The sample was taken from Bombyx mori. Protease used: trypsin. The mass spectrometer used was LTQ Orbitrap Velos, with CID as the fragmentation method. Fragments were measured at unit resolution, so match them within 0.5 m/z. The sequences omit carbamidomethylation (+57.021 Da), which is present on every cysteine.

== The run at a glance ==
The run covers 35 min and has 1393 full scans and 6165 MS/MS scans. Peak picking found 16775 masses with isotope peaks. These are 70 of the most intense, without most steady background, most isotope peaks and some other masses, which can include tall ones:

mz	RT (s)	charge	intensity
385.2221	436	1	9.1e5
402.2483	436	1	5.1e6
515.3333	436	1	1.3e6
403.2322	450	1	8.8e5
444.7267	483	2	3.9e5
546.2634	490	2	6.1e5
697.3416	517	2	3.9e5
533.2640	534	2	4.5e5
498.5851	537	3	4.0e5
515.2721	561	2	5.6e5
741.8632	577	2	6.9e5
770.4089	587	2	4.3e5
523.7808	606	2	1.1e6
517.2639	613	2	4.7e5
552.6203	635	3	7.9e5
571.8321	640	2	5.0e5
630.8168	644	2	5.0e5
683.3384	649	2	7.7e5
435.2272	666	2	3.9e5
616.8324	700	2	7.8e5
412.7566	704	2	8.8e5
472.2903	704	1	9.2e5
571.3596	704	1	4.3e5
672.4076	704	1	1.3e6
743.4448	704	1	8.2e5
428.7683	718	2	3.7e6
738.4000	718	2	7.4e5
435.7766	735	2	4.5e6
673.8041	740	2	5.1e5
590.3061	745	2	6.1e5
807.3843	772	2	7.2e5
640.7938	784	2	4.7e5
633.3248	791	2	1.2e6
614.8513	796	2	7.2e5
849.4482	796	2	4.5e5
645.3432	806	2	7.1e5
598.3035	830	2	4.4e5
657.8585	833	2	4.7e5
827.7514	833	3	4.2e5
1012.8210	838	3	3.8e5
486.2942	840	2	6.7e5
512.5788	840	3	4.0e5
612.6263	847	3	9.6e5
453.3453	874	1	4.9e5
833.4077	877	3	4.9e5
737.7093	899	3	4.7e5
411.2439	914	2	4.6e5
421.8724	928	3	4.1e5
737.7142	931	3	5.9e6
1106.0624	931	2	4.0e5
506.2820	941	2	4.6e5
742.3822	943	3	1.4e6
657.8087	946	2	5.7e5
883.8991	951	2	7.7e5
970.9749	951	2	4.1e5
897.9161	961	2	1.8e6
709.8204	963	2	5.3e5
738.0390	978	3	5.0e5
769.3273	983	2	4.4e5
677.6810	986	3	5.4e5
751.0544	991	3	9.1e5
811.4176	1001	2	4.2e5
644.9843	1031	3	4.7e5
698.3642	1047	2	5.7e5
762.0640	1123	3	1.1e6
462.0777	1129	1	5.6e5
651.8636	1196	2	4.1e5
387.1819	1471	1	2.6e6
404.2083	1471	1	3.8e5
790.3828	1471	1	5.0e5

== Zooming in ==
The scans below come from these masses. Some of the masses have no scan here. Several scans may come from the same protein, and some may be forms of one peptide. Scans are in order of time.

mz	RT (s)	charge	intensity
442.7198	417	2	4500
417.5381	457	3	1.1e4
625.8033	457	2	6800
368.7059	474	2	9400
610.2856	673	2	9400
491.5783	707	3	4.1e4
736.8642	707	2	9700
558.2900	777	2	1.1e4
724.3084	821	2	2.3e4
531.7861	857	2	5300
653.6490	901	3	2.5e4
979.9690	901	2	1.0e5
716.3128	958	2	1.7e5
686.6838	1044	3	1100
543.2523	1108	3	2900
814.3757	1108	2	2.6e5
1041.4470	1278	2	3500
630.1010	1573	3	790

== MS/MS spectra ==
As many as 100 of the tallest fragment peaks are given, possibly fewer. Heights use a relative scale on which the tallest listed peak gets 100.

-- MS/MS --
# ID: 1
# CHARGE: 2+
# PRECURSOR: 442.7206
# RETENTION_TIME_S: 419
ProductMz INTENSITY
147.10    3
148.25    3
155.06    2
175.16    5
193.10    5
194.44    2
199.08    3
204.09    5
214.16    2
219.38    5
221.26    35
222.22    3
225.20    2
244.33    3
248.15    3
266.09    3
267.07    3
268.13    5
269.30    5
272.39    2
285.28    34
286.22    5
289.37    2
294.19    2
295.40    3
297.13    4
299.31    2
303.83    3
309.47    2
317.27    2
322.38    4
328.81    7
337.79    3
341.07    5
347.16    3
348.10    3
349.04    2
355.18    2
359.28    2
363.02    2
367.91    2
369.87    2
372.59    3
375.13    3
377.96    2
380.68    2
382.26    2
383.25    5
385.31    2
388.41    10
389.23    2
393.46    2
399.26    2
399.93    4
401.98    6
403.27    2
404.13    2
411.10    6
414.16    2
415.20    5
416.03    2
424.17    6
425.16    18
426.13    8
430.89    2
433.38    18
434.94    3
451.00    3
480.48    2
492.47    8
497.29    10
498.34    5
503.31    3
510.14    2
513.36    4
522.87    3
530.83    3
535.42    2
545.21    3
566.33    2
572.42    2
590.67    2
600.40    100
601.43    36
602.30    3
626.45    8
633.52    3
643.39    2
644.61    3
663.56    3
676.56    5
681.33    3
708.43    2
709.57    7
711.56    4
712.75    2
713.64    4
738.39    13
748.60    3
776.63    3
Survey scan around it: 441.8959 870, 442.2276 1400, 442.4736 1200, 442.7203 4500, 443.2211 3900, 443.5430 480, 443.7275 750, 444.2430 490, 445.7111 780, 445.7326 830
Peak identities:
y6: 600.40
y6 isotope: 601.43
b2: 285.28
b7: 738.39
b4: 497.29
y4: 388.41
b6: 681.33
y1: 147.10
b3: 382.26
y4 isotope: 389.23
Suggested sequence: M[Oxidation]HPDLAGK
Match probability: 95%
Competing matches: none close
From: Polyadenylate-binding protein (PAbp, Q0N2S4)

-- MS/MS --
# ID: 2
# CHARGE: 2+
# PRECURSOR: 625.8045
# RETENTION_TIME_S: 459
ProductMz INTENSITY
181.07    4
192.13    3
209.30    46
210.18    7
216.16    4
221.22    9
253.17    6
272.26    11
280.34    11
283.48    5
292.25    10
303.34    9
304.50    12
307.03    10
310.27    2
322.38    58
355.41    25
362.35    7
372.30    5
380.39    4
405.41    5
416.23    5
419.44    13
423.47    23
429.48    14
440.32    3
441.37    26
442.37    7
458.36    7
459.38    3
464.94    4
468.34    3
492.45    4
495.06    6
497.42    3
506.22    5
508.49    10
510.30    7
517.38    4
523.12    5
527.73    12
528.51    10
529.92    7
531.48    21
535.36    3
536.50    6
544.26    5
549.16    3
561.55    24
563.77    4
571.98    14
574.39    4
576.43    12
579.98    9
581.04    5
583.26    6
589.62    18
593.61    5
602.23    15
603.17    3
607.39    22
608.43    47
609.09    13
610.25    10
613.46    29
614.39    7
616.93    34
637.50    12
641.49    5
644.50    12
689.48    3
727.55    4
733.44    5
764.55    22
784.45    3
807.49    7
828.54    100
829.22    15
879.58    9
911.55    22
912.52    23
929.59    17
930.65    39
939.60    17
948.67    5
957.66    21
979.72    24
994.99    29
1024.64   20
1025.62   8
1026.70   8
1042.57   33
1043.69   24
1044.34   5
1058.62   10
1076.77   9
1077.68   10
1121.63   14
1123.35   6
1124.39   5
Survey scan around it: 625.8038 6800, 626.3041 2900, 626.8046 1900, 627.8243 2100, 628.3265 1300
Peak identities:
y6: 828.54
b3: 322.38
b2: 209.30
b8-18: 930.65
precursor-18^2: 616.93
y8: 1042.57
y4: 613.46
y8 isotope: 1043.69
y7-17: 912.52
b4: 423.47
y7-18: 911.55
y8-18: 1024.64
y7: 929.59
b9-18: 1058.62
y2: 303.34
b9: 1076.77
y4 isotope: 614.39
b8: 948.67
b4-18: 405.41
b5-18: 492.45
b7-17: 784.45
Suggested sequence: AHLTSQYM[Oxidation]QR
Match probability: 99%
Competing matches: none close
From: Polyadenylate-binding protein (PAbp, Q0N2S4)

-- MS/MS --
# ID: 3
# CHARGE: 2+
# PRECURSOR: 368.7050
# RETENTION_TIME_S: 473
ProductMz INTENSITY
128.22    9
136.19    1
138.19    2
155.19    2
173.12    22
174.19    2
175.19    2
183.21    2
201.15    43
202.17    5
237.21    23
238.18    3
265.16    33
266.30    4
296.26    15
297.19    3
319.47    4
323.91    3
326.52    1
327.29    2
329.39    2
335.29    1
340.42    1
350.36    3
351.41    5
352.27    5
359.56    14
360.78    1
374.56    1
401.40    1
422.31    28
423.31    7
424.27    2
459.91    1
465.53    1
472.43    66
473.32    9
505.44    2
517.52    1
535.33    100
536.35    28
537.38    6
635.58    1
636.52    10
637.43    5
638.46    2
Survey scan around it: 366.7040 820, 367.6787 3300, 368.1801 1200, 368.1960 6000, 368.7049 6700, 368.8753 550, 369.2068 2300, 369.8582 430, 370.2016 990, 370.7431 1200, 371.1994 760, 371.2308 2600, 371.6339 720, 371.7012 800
Peak identities: no ion series assigned
Suggested sequence: no peptide assigned

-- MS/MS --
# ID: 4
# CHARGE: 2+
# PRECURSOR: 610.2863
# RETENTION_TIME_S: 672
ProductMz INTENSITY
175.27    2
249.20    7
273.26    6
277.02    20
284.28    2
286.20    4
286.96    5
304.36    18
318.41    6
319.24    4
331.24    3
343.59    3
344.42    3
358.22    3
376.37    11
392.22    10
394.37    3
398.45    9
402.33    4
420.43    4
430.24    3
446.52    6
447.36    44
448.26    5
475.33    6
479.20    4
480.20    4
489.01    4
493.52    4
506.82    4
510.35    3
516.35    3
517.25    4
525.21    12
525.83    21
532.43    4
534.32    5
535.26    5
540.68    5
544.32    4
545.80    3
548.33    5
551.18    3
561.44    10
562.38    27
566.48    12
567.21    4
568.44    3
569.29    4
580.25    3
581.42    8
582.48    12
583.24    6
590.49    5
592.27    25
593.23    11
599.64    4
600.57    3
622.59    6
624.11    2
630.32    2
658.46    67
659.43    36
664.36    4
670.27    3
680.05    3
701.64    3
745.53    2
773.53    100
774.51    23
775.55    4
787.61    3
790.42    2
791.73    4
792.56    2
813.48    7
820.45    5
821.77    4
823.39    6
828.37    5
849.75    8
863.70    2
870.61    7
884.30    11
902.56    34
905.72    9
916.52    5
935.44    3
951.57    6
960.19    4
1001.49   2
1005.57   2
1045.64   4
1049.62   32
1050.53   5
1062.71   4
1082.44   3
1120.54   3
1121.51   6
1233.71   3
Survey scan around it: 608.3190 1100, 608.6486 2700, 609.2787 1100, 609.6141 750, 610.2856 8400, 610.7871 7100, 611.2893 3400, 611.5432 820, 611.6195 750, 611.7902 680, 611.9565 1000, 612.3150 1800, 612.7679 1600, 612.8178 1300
Peak identities:
y7: 773.53
y6: 658.46
b4: 447.36
y8: 902.56
y9: 1049.62
b5: 562.38
b7: 774.51
y2: 304.36
y9^2: 525.21
y5: 561.44
b3: 318.41
y4: 446.52
y9 isotope: 1050.53
b9: 916.52
b4 isotope: 448.26
b7 isotope: 775.55
b10: 1045.64
y1: 175.27
Suggested sequence: VAFEDPDAAER
Match probability: 99%
Competing matches: none close
From: Polyadenylate-binding protein (PAbp, Q0N2S4)

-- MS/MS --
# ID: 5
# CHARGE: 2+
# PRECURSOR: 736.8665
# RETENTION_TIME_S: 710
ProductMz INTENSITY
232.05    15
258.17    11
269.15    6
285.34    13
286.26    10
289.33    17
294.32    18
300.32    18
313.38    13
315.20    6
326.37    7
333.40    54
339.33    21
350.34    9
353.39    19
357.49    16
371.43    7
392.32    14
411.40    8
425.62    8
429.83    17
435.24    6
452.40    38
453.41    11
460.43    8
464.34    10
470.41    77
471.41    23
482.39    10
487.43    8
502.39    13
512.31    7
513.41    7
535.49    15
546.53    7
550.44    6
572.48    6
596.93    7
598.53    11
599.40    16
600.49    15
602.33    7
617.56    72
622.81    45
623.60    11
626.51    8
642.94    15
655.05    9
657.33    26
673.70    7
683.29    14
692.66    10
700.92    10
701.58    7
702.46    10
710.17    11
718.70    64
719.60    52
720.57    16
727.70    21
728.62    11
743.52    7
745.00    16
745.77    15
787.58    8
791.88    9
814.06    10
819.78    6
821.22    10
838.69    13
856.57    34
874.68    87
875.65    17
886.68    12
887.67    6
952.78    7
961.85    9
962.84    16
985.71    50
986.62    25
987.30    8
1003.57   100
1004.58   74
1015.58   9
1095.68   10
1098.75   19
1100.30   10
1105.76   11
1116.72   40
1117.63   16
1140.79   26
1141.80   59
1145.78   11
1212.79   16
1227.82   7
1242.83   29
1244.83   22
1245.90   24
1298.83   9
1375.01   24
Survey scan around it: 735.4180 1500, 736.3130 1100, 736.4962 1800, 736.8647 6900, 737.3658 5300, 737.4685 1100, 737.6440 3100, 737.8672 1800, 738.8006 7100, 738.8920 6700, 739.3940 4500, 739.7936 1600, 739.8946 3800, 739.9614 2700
Peak identities:
y8: 1003.57
y7: 874.68
y4 or b5: 470.41
y8 isotope: 1004.58
y5: 617.56
y3: 333.40
b9-18: 985.71
y11^2: 622.81
y9: 1116.72
b5-18: 452.40
b8: 856.57
b10: 1140.79
y11: 1244.83
b4-18: 339.33
y9-18: 1098.75
y7 isotope: 875.65
b4: 357.49
y9 isotope: 1117.63
b6: 599.40
y8^2: 502.39
b8-18: 838.69
a3: 258.17
b5-18 isotope: 453.41
b12: 1298.83
y11-17: 1227.82
y3-18: 315.20
Suggested sequence: VEGALEEQFHTGR
Match probability: 99%
Competing matches: none close
From: 40S ribosomal protein S8 (RpS8, Q5UAN6)

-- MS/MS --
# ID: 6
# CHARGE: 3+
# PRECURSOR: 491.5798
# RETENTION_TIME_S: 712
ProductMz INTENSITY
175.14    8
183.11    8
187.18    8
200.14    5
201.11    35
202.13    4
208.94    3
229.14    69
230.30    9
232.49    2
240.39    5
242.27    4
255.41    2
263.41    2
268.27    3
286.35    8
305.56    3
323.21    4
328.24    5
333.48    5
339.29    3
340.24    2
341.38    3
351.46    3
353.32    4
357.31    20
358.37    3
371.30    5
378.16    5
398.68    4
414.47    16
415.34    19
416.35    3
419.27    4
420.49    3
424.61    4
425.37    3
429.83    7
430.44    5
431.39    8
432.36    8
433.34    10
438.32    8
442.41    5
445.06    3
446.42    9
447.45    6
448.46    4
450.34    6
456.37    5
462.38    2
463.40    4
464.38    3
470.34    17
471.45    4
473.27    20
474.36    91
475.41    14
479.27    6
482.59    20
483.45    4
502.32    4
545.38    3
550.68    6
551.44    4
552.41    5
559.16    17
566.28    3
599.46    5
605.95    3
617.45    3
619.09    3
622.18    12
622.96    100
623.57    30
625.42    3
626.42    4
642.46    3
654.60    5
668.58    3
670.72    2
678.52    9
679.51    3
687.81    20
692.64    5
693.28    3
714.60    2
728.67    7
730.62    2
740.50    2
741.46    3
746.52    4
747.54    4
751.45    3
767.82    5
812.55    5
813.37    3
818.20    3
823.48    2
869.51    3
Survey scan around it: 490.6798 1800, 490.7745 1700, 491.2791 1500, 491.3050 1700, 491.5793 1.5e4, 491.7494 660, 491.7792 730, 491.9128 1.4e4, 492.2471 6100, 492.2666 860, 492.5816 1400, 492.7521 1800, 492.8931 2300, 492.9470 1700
Same neutral mass as scan 5, at another charge and at about the same time. Shared peaks include that scan's b4, y5 and y11^2.
Peak identities:
y11^2: 622.96
b2: 229.14
a2: 201.11
y12^2: 687.81
b4: 357.31
y4 or b5: 470.34
y9^2: 559.16
y12-18^2: 678.52
y1: 175.14
b4 isotope: 358.37
y5: 617.45
Suggested sequence: VEGALEEQFHTGR
Match probability: 99%
Competing matches: none close
From: 40S ribosomal protein S8 (RpS8, Q5UAN6)

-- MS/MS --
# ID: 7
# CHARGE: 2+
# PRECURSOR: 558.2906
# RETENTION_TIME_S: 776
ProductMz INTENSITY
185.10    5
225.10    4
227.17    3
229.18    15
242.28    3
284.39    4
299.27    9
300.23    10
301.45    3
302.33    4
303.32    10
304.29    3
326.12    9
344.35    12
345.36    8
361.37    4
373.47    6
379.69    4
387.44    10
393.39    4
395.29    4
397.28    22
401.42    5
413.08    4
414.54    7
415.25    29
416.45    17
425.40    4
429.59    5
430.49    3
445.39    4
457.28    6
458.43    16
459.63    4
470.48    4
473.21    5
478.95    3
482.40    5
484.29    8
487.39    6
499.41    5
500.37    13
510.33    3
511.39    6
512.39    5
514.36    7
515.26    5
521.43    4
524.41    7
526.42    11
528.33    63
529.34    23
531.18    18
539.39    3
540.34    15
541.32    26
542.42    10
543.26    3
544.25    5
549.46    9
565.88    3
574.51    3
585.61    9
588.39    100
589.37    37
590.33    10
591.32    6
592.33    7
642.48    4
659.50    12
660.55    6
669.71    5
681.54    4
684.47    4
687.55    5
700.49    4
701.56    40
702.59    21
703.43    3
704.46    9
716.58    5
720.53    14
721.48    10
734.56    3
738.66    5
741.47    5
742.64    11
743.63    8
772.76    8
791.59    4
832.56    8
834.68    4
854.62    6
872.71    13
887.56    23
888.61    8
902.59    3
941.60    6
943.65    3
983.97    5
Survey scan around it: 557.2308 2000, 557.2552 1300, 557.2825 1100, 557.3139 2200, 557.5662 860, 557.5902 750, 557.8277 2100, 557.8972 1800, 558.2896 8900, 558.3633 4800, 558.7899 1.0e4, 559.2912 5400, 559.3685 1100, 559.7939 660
Peak identities:
y5: 588.39
b5: 528.33
y6: 701.56
y5 isotope: 589.37
b4: 415.25
y8: 887.56
b5 isotope: 529.34
b4-18: 397.28
y6 isotope: 702.59
b2: 229.18
a5: 500.37
b3: 344.35
y2: 303.32
b3-18: 326.12
precursor-18^2: 549.46
y8 isotope: 888.61
y4-17: 514.36
b9: 941.60
y6-17: 684.47
b7: 700.49
b5-18: 510.33
Suggested sequence: LDDALGDLQR
Match probability: 99%
Competing matches: none close
From: Brain tumor protein (A0A8R2R2J8)

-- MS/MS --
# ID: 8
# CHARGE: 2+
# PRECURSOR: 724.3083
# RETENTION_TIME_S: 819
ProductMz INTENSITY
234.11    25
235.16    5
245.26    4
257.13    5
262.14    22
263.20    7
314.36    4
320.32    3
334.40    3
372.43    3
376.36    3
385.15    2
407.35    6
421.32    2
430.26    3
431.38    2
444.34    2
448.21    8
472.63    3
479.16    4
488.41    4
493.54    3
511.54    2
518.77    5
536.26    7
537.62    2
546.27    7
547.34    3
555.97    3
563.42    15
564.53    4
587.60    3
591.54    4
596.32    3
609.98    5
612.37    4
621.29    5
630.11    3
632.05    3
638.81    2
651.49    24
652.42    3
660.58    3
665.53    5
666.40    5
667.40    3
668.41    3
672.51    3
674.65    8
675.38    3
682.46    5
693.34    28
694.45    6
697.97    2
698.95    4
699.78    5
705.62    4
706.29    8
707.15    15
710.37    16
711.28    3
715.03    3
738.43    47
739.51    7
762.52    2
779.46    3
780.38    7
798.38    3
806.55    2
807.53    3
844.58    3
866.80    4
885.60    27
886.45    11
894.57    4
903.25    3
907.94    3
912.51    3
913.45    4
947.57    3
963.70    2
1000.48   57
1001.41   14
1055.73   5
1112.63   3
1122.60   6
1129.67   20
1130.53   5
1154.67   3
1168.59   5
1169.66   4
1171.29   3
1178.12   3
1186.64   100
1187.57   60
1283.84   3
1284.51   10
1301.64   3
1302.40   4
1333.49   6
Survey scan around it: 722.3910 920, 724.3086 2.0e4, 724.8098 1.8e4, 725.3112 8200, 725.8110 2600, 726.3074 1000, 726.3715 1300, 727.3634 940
Peak identities:
y10: 1186.64
y10 isotope: 1187.57
y8: 1000.48
y6: 738.43
b6-17: 693.34
y7: 885.60
a2: 234.11
y5: 651.49
b2: 262.14
y9: 1129.67
b6: 710.37
b5: 563.42
y8 isotope: 1001.41
y7 isotope: 886.45
b11-17: 1284.51
b4: 448.21
b7-17: 780.38
y4: 536.26
b5-17: 546.27
y6 isotope: 739.51
y3: 407.35
b6-17 isotope: 694.45
y9 isotope: 1130.53
y10-18: 1168.59
b2-17: 245.26
b5 isotope: 564.53
b6 isotope: 711.28
b8: 912.51
b11: 1301.64
b7-18: 779.46
b4-18: 430.26
y5 isotope: 652.42
b5-17 isotope: 547.34
Suggested sequence: NFGEDFSDEM[Oxidation]LK
Match probability: 99%
Competing matches: none close
From: Polyadenylate-binding protein (PAbp, Q0N2S4)

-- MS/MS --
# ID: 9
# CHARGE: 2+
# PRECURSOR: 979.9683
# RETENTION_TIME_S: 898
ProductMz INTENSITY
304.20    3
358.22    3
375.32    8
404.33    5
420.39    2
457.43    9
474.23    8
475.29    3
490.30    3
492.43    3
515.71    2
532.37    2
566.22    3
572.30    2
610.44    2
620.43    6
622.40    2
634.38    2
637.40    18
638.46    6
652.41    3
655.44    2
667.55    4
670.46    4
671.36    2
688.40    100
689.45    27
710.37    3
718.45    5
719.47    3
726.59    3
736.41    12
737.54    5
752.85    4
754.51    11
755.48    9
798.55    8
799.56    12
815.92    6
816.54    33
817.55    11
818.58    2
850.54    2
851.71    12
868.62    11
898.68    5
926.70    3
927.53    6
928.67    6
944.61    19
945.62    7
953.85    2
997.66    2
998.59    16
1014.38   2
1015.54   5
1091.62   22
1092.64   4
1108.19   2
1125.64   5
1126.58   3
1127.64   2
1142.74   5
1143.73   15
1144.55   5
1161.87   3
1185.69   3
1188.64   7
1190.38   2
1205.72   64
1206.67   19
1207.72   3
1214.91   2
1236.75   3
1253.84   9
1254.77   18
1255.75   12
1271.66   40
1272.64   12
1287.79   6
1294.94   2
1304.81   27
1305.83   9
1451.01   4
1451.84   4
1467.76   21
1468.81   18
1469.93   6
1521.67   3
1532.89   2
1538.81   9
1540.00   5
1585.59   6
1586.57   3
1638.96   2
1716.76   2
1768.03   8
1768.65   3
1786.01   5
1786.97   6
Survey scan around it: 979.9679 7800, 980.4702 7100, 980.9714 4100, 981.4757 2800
Peak identities:
y6: 688.40
y10: 1205.72
b11: 1271.66
y7: 816.54
y11: 1304.81
y6 isotope: 689.45
y9: 1091.62
y12: 1467.76
y8: 944.61
y10 isotope: 1206.67
b11-17: 1254.77
y12 isotope: 1468.81
b6-18: 637.40
b9-17: 998.59
b10: 1143.73
b11 isotope: 1272.64
b7-18: 736.41
y7-17: 799.56
y14^2: 851.71
b11-17 isotope: 1255.75
b8: 868.62
y7 isotope: 817.55
b7: 754.51
y11 isotope: 1305.83
y13: 1538.81
b11-18: 1253.84
y3: 375.32
b16-17: 1768.03
y7-18: 798.55
y8 isotope: 945.62
y10-17: 1188.64
y8-17: 927.53
y11-17: 1287.79
y13 isotope: 1540.00
b10-18: 1125.64
b10 isotope: 1144.55
b9: 1015.54
y9 isotope: 1092.64
y6-18: 670.46
y4: 490.30
y3-17: 358.22
a7: 726.59
b5: 492.43
y2: 304.20
b15-17: 1638.96
b6: 655.44
b9-18: 997.66
b8-18: 850.54
Suggested sequence: SLGYAYVNFQQPTDAER
Match probability: 99%
Competing matches: none close
From: Polyadenylate-binding protein (PAbp, Q0N2S4)

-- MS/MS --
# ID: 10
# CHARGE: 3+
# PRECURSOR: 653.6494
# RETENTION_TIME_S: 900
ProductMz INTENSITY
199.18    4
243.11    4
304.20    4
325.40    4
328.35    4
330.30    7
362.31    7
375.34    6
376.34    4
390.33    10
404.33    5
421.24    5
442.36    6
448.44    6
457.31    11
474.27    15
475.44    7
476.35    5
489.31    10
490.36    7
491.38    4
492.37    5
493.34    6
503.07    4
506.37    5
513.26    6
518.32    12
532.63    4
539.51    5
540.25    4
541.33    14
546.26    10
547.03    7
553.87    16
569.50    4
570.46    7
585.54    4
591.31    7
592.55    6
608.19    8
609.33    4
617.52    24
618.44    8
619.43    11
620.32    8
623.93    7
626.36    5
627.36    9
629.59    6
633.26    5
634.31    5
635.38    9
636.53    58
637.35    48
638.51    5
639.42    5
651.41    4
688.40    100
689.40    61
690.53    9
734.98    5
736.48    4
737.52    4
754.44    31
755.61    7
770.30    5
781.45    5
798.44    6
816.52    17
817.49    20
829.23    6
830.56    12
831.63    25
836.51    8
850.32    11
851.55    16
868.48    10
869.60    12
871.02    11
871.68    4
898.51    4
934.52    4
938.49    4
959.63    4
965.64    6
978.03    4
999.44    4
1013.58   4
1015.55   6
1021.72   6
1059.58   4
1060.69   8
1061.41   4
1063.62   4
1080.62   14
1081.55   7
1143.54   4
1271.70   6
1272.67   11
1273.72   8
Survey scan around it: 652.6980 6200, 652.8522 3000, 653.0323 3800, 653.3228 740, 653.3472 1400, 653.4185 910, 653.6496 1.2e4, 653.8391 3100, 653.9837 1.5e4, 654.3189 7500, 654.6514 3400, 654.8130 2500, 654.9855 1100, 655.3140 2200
The same neutral mass as scan 9, in a different charge state and at about the same time. Shared peaks include scan 9's b9, b10, b11, y2, y3, y6, y7 and y14^2.
Peak identities:
y6: 688.40
b11^2: 636.53
b7: 754.44
y7: 816.52
y14^2: 851.55
b5-18: 474.27
y15-18^2: 871.02
y9^2: 546.26
b8: 868.48
b11-18^2 or a6: 627.36
y5: 591.31
b7 isotope: 755.61
b11: 1271.70
b9: 1015.55
y3: 375.34
y7-18: 798.44
b4: 421.24
b5: 492.37
b10: 1143.54
y2: 304.20
Suggested sequence: SLGYAYVNFQQPTDAER
Match probability: 99%
Competing matches: none close
From: Polyadenylate-binding protein (PAbp, Q0N2S4)

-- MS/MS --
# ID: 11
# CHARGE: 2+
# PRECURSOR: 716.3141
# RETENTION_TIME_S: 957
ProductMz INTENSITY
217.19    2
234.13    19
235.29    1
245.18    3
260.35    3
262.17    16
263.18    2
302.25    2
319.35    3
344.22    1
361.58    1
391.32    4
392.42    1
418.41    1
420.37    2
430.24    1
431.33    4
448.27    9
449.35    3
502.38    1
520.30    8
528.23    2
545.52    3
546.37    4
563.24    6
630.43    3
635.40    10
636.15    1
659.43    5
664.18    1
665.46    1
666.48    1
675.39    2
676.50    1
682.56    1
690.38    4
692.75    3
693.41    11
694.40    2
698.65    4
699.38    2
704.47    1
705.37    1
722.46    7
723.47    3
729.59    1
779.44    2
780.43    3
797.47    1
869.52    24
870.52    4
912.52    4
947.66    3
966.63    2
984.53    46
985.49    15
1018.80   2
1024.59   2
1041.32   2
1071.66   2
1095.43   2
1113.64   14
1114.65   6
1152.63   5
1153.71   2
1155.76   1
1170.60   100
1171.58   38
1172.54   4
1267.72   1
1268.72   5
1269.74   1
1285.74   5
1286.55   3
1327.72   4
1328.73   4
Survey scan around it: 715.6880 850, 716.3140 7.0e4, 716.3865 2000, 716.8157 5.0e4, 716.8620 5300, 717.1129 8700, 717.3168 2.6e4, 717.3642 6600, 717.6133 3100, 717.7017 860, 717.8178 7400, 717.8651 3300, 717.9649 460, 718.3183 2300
Compared with scan 8, the neutral mass is about 15.99 Da lighter. Shared peaks include scan 8's b2, b4, b5 and b8. Moved by the same mass: that scan's b11 to 1285.74, y3 to 391.32, y4 to 520.30, y5 to 635.40, y6 to 722.46.
Peak identities:
y10: 1170.60
y8: 984.53
y10 isotope: 1171.58
y7: 869.52
a2: 234.13
b2: 262.17
y8 isotope: 985.49
y9: 1113.64
b6-17: 693.41
y5: 635.40
b4: 448.27
y4: 520.30
y6: 722.46
b5: 563.24
y9 isotope: 1114.65
b11-17: 1268.72
b11: 1285.74
y10-18: 1152.63
y11^2: 659.43
b5-17: 546.37
b8: 912.52
b10: 1172.54
y3: 391.32
y7 isotope: 870.52
b4-17: 431.33
b3: 319.35
b11 isotope: 1286.55
b4 isotope: 449.35
b2-17: 245.18
y6 isotope: 723.47
b7-17: 780.43
y2: 260.35
y8-18: 966.63
b6-17 isotope: 694.40
y10-18 isotope: 1153.71
b11-17 isotope: 1269.74
y3 isotope: 392.42
Suggested sequence: NFGEDFSDEMLK
Match probability: 99%
Competing matches: none close
From: Polyadenylate-binding protein (PAbp, Q0N2S4)

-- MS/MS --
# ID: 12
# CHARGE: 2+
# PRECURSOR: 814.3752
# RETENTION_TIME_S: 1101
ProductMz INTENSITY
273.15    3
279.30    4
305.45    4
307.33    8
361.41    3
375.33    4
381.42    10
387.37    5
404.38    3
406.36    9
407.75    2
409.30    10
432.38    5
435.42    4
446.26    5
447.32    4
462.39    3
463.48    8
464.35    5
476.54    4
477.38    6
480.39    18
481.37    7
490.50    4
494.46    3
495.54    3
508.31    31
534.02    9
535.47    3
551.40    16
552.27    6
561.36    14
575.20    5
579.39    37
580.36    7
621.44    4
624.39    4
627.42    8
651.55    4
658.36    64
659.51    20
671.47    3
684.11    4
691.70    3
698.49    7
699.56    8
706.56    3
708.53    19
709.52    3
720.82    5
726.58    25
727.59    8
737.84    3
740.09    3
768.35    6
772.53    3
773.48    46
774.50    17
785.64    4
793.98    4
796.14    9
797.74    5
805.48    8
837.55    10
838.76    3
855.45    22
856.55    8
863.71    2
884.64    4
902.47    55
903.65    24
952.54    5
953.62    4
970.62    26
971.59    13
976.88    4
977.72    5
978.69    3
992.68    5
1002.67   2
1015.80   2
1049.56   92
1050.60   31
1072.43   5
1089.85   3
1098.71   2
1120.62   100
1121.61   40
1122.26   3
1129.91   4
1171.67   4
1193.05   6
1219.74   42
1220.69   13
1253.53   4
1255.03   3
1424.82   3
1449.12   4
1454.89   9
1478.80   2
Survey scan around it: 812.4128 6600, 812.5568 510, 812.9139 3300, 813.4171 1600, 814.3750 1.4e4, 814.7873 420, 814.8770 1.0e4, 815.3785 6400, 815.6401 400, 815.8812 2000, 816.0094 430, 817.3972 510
Relative to scan 4, this peptide measures about 408.18 Da heavier. Recurring here: that scan's y4, y6, y7, y8 and y9. Shifted by that mass: scan 4's b3 to 726.58 (b7 here), b4 to 855.45 (b8 here), b5 to 970.62 (b9 here).
Peak identities:
y10: 1120.62
y9: 1049.56
y6: 658.36
y8: 902.47
y7: 773.48
y11: 1219.74
y10 isotope: 1121.61
b6: 579.39
b5: 508.31
y9 isotope: 1050.60
b9: 970.62
b7: 726.58
y8 isotope: 903.65
b8: 855.45
y6 isotope: 659.51
b7-18: 708.53
a5: 480.39
y7 isotope: 774.50
a6: 551.40
y5 or b6-18: 561.36
y11 isotope: 1220.69
b9 isotope: 971.59
b8-18: 837.55
b4: 409.30
a4: 381.42
b8 isotope: 856.55
b7 isotope: 727.59
precursor-18^2: 805.48
a7: 698.49
b6 isotope: 580.36
y4: 446.26
b9-18: 952.54
y3: 375.33
b7-18 isotope: 709.52
Suggested sequence: GFGFVAFEDPDAAER
Match probability: 99%
Competing matches: none close
From: Polyadenylate-binding protein (PAbp, Q0N2S4)

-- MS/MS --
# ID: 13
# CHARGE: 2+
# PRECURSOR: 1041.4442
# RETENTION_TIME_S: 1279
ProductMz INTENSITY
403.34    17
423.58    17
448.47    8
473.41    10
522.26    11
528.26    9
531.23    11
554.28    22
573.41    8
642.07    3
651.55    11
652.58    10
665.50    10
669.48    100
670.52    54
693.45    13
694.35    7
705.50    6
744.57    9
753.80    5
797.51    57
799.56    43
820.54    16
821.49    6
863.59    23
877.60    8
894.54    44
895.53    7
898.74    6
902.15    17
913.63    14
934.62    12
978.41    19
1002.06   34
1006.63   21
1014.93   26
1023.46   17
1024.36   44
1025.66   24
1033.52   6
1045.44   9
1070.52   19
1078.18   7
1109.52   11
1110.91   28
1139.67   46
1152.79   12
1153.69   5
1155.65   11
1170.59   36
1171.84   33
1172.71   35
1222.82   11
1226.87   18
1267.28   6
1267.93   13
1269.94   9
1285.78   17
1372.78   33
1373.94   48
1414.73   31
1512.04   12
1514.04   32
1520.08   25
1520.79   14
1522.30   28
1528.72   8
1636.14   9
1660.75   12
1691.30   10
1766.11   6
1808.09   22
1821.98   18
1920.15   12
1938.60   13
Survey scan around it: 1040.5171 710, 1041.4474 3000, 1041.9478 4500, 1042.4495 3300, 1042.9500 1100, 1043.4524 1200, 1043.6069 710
Relative to scan 11, the neutral mass is about 650.26 Da heavier. The peaks in common include scan 11's b4 and b10. Shifted by that mass: that scan's y4 to 1170.59 (y9 here), y6 to 1372.78 (y11 here), y7 to 1520.08 (y12 here).
Peak identities:
y5: 669.48
y6 or b7: 797.51
y5 isotope: 670.52
b8-18: 894.54
y9: 1170.59
b10: 1172.71
y11: 1372.78
y12: 1520.08
y4: 554.28
y10 or b11: 1285.78
b9-18: 1023.46
y15-18^2: 902.15
y3: 423.58
b6-17: 693.45
y9-18: 1152.79
b10-17: 1155.65
y5-18: 651.55
b13: 1528.72
b4: 448.47
b6-17 isotope: 694.35
Suggested sequence: NFGEDFSDEMLKDMFEK
Match probability: 80%
Competing matches: none close
From: Polyadenylate-binding protein (PAbp, Q0N2S4), if the peptide is right

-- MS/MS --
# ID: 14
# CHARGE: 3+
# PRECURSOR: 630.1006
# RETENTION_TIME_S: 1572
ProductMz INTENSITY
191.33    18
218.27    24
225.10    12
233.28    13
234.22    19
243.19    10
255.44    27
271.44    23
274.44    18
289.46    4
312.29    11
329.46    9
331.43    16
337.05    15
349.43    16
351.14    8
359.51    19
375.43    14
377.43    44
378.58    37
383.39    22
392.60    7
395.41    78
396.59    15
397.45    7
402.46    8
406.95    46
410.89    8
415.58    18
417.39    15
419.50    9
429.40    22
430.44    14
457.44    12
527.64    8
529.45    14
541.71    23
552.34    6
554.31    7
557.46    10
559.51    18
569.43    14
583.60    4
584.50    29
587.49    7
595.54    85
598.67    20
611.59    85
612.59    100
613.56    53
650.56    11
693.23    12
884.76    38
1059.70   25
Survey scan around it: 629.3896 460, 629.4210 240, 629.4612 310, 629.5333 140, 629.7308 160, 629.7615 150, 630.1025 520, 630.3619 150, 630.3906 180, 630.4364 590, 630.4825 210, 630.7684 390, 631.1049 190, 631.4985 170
Peak identities: no ion series assigned
Suggested sequence: no confident match

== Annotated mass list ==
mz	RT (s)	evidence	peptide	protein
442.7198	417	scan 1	M[Oxidation]HPDLAGK	PAbp
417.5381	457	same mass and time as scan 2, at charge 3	AHLTSQYM[Oxidation]QR	PAbp
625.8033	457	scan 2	AHLTSQYM[Oxidation]QR	PAbp
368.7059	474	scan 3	unknown	-
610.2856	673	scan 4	VAFEDPDAAER	PAbp
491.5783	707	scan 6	VEGALEEQFHTGR	RpS8
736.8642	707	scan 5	VEGALEEQFHTGR	RpS8
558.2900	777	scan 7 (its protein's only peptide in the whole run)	LDDALGDLQR	Brain tumor protein (A0A8R2R2J8) (rests on one peptide)
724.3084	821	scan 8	NFGEDFSDEM[Oxidation]LK	PAbp
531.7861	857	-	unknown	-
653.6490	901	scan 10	SLGYAYVNFQQPTDAER	PAbp
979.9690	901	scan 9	SLGYAYVNFQQPTDAER	PAbp
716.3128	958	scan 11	NFGEDFSDEMLK	PAbp
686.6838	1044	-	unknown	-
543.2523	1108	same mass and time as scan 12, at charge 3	GFGFVAFEDPDAAER	PAbp
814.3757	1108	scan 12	GFGFVAFEDPDAAER	PAbp
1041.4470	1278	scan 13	NFGEDFSDEMLKDMFEK (uncertain)	PAbp, if the peptide is right
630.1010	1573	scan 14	unknown	-

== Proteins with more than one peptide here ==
- Scans 1, 2, 4, 8, 9, 10, 11 and 12: 6 peptides of Polyadenylate-binding protein (PAbp, Q0N2S4). These scans cover residues 42-58, 189-200, 224-238, 369-378 and 549-556 of its 603 residues. Scan 13 may belong here too.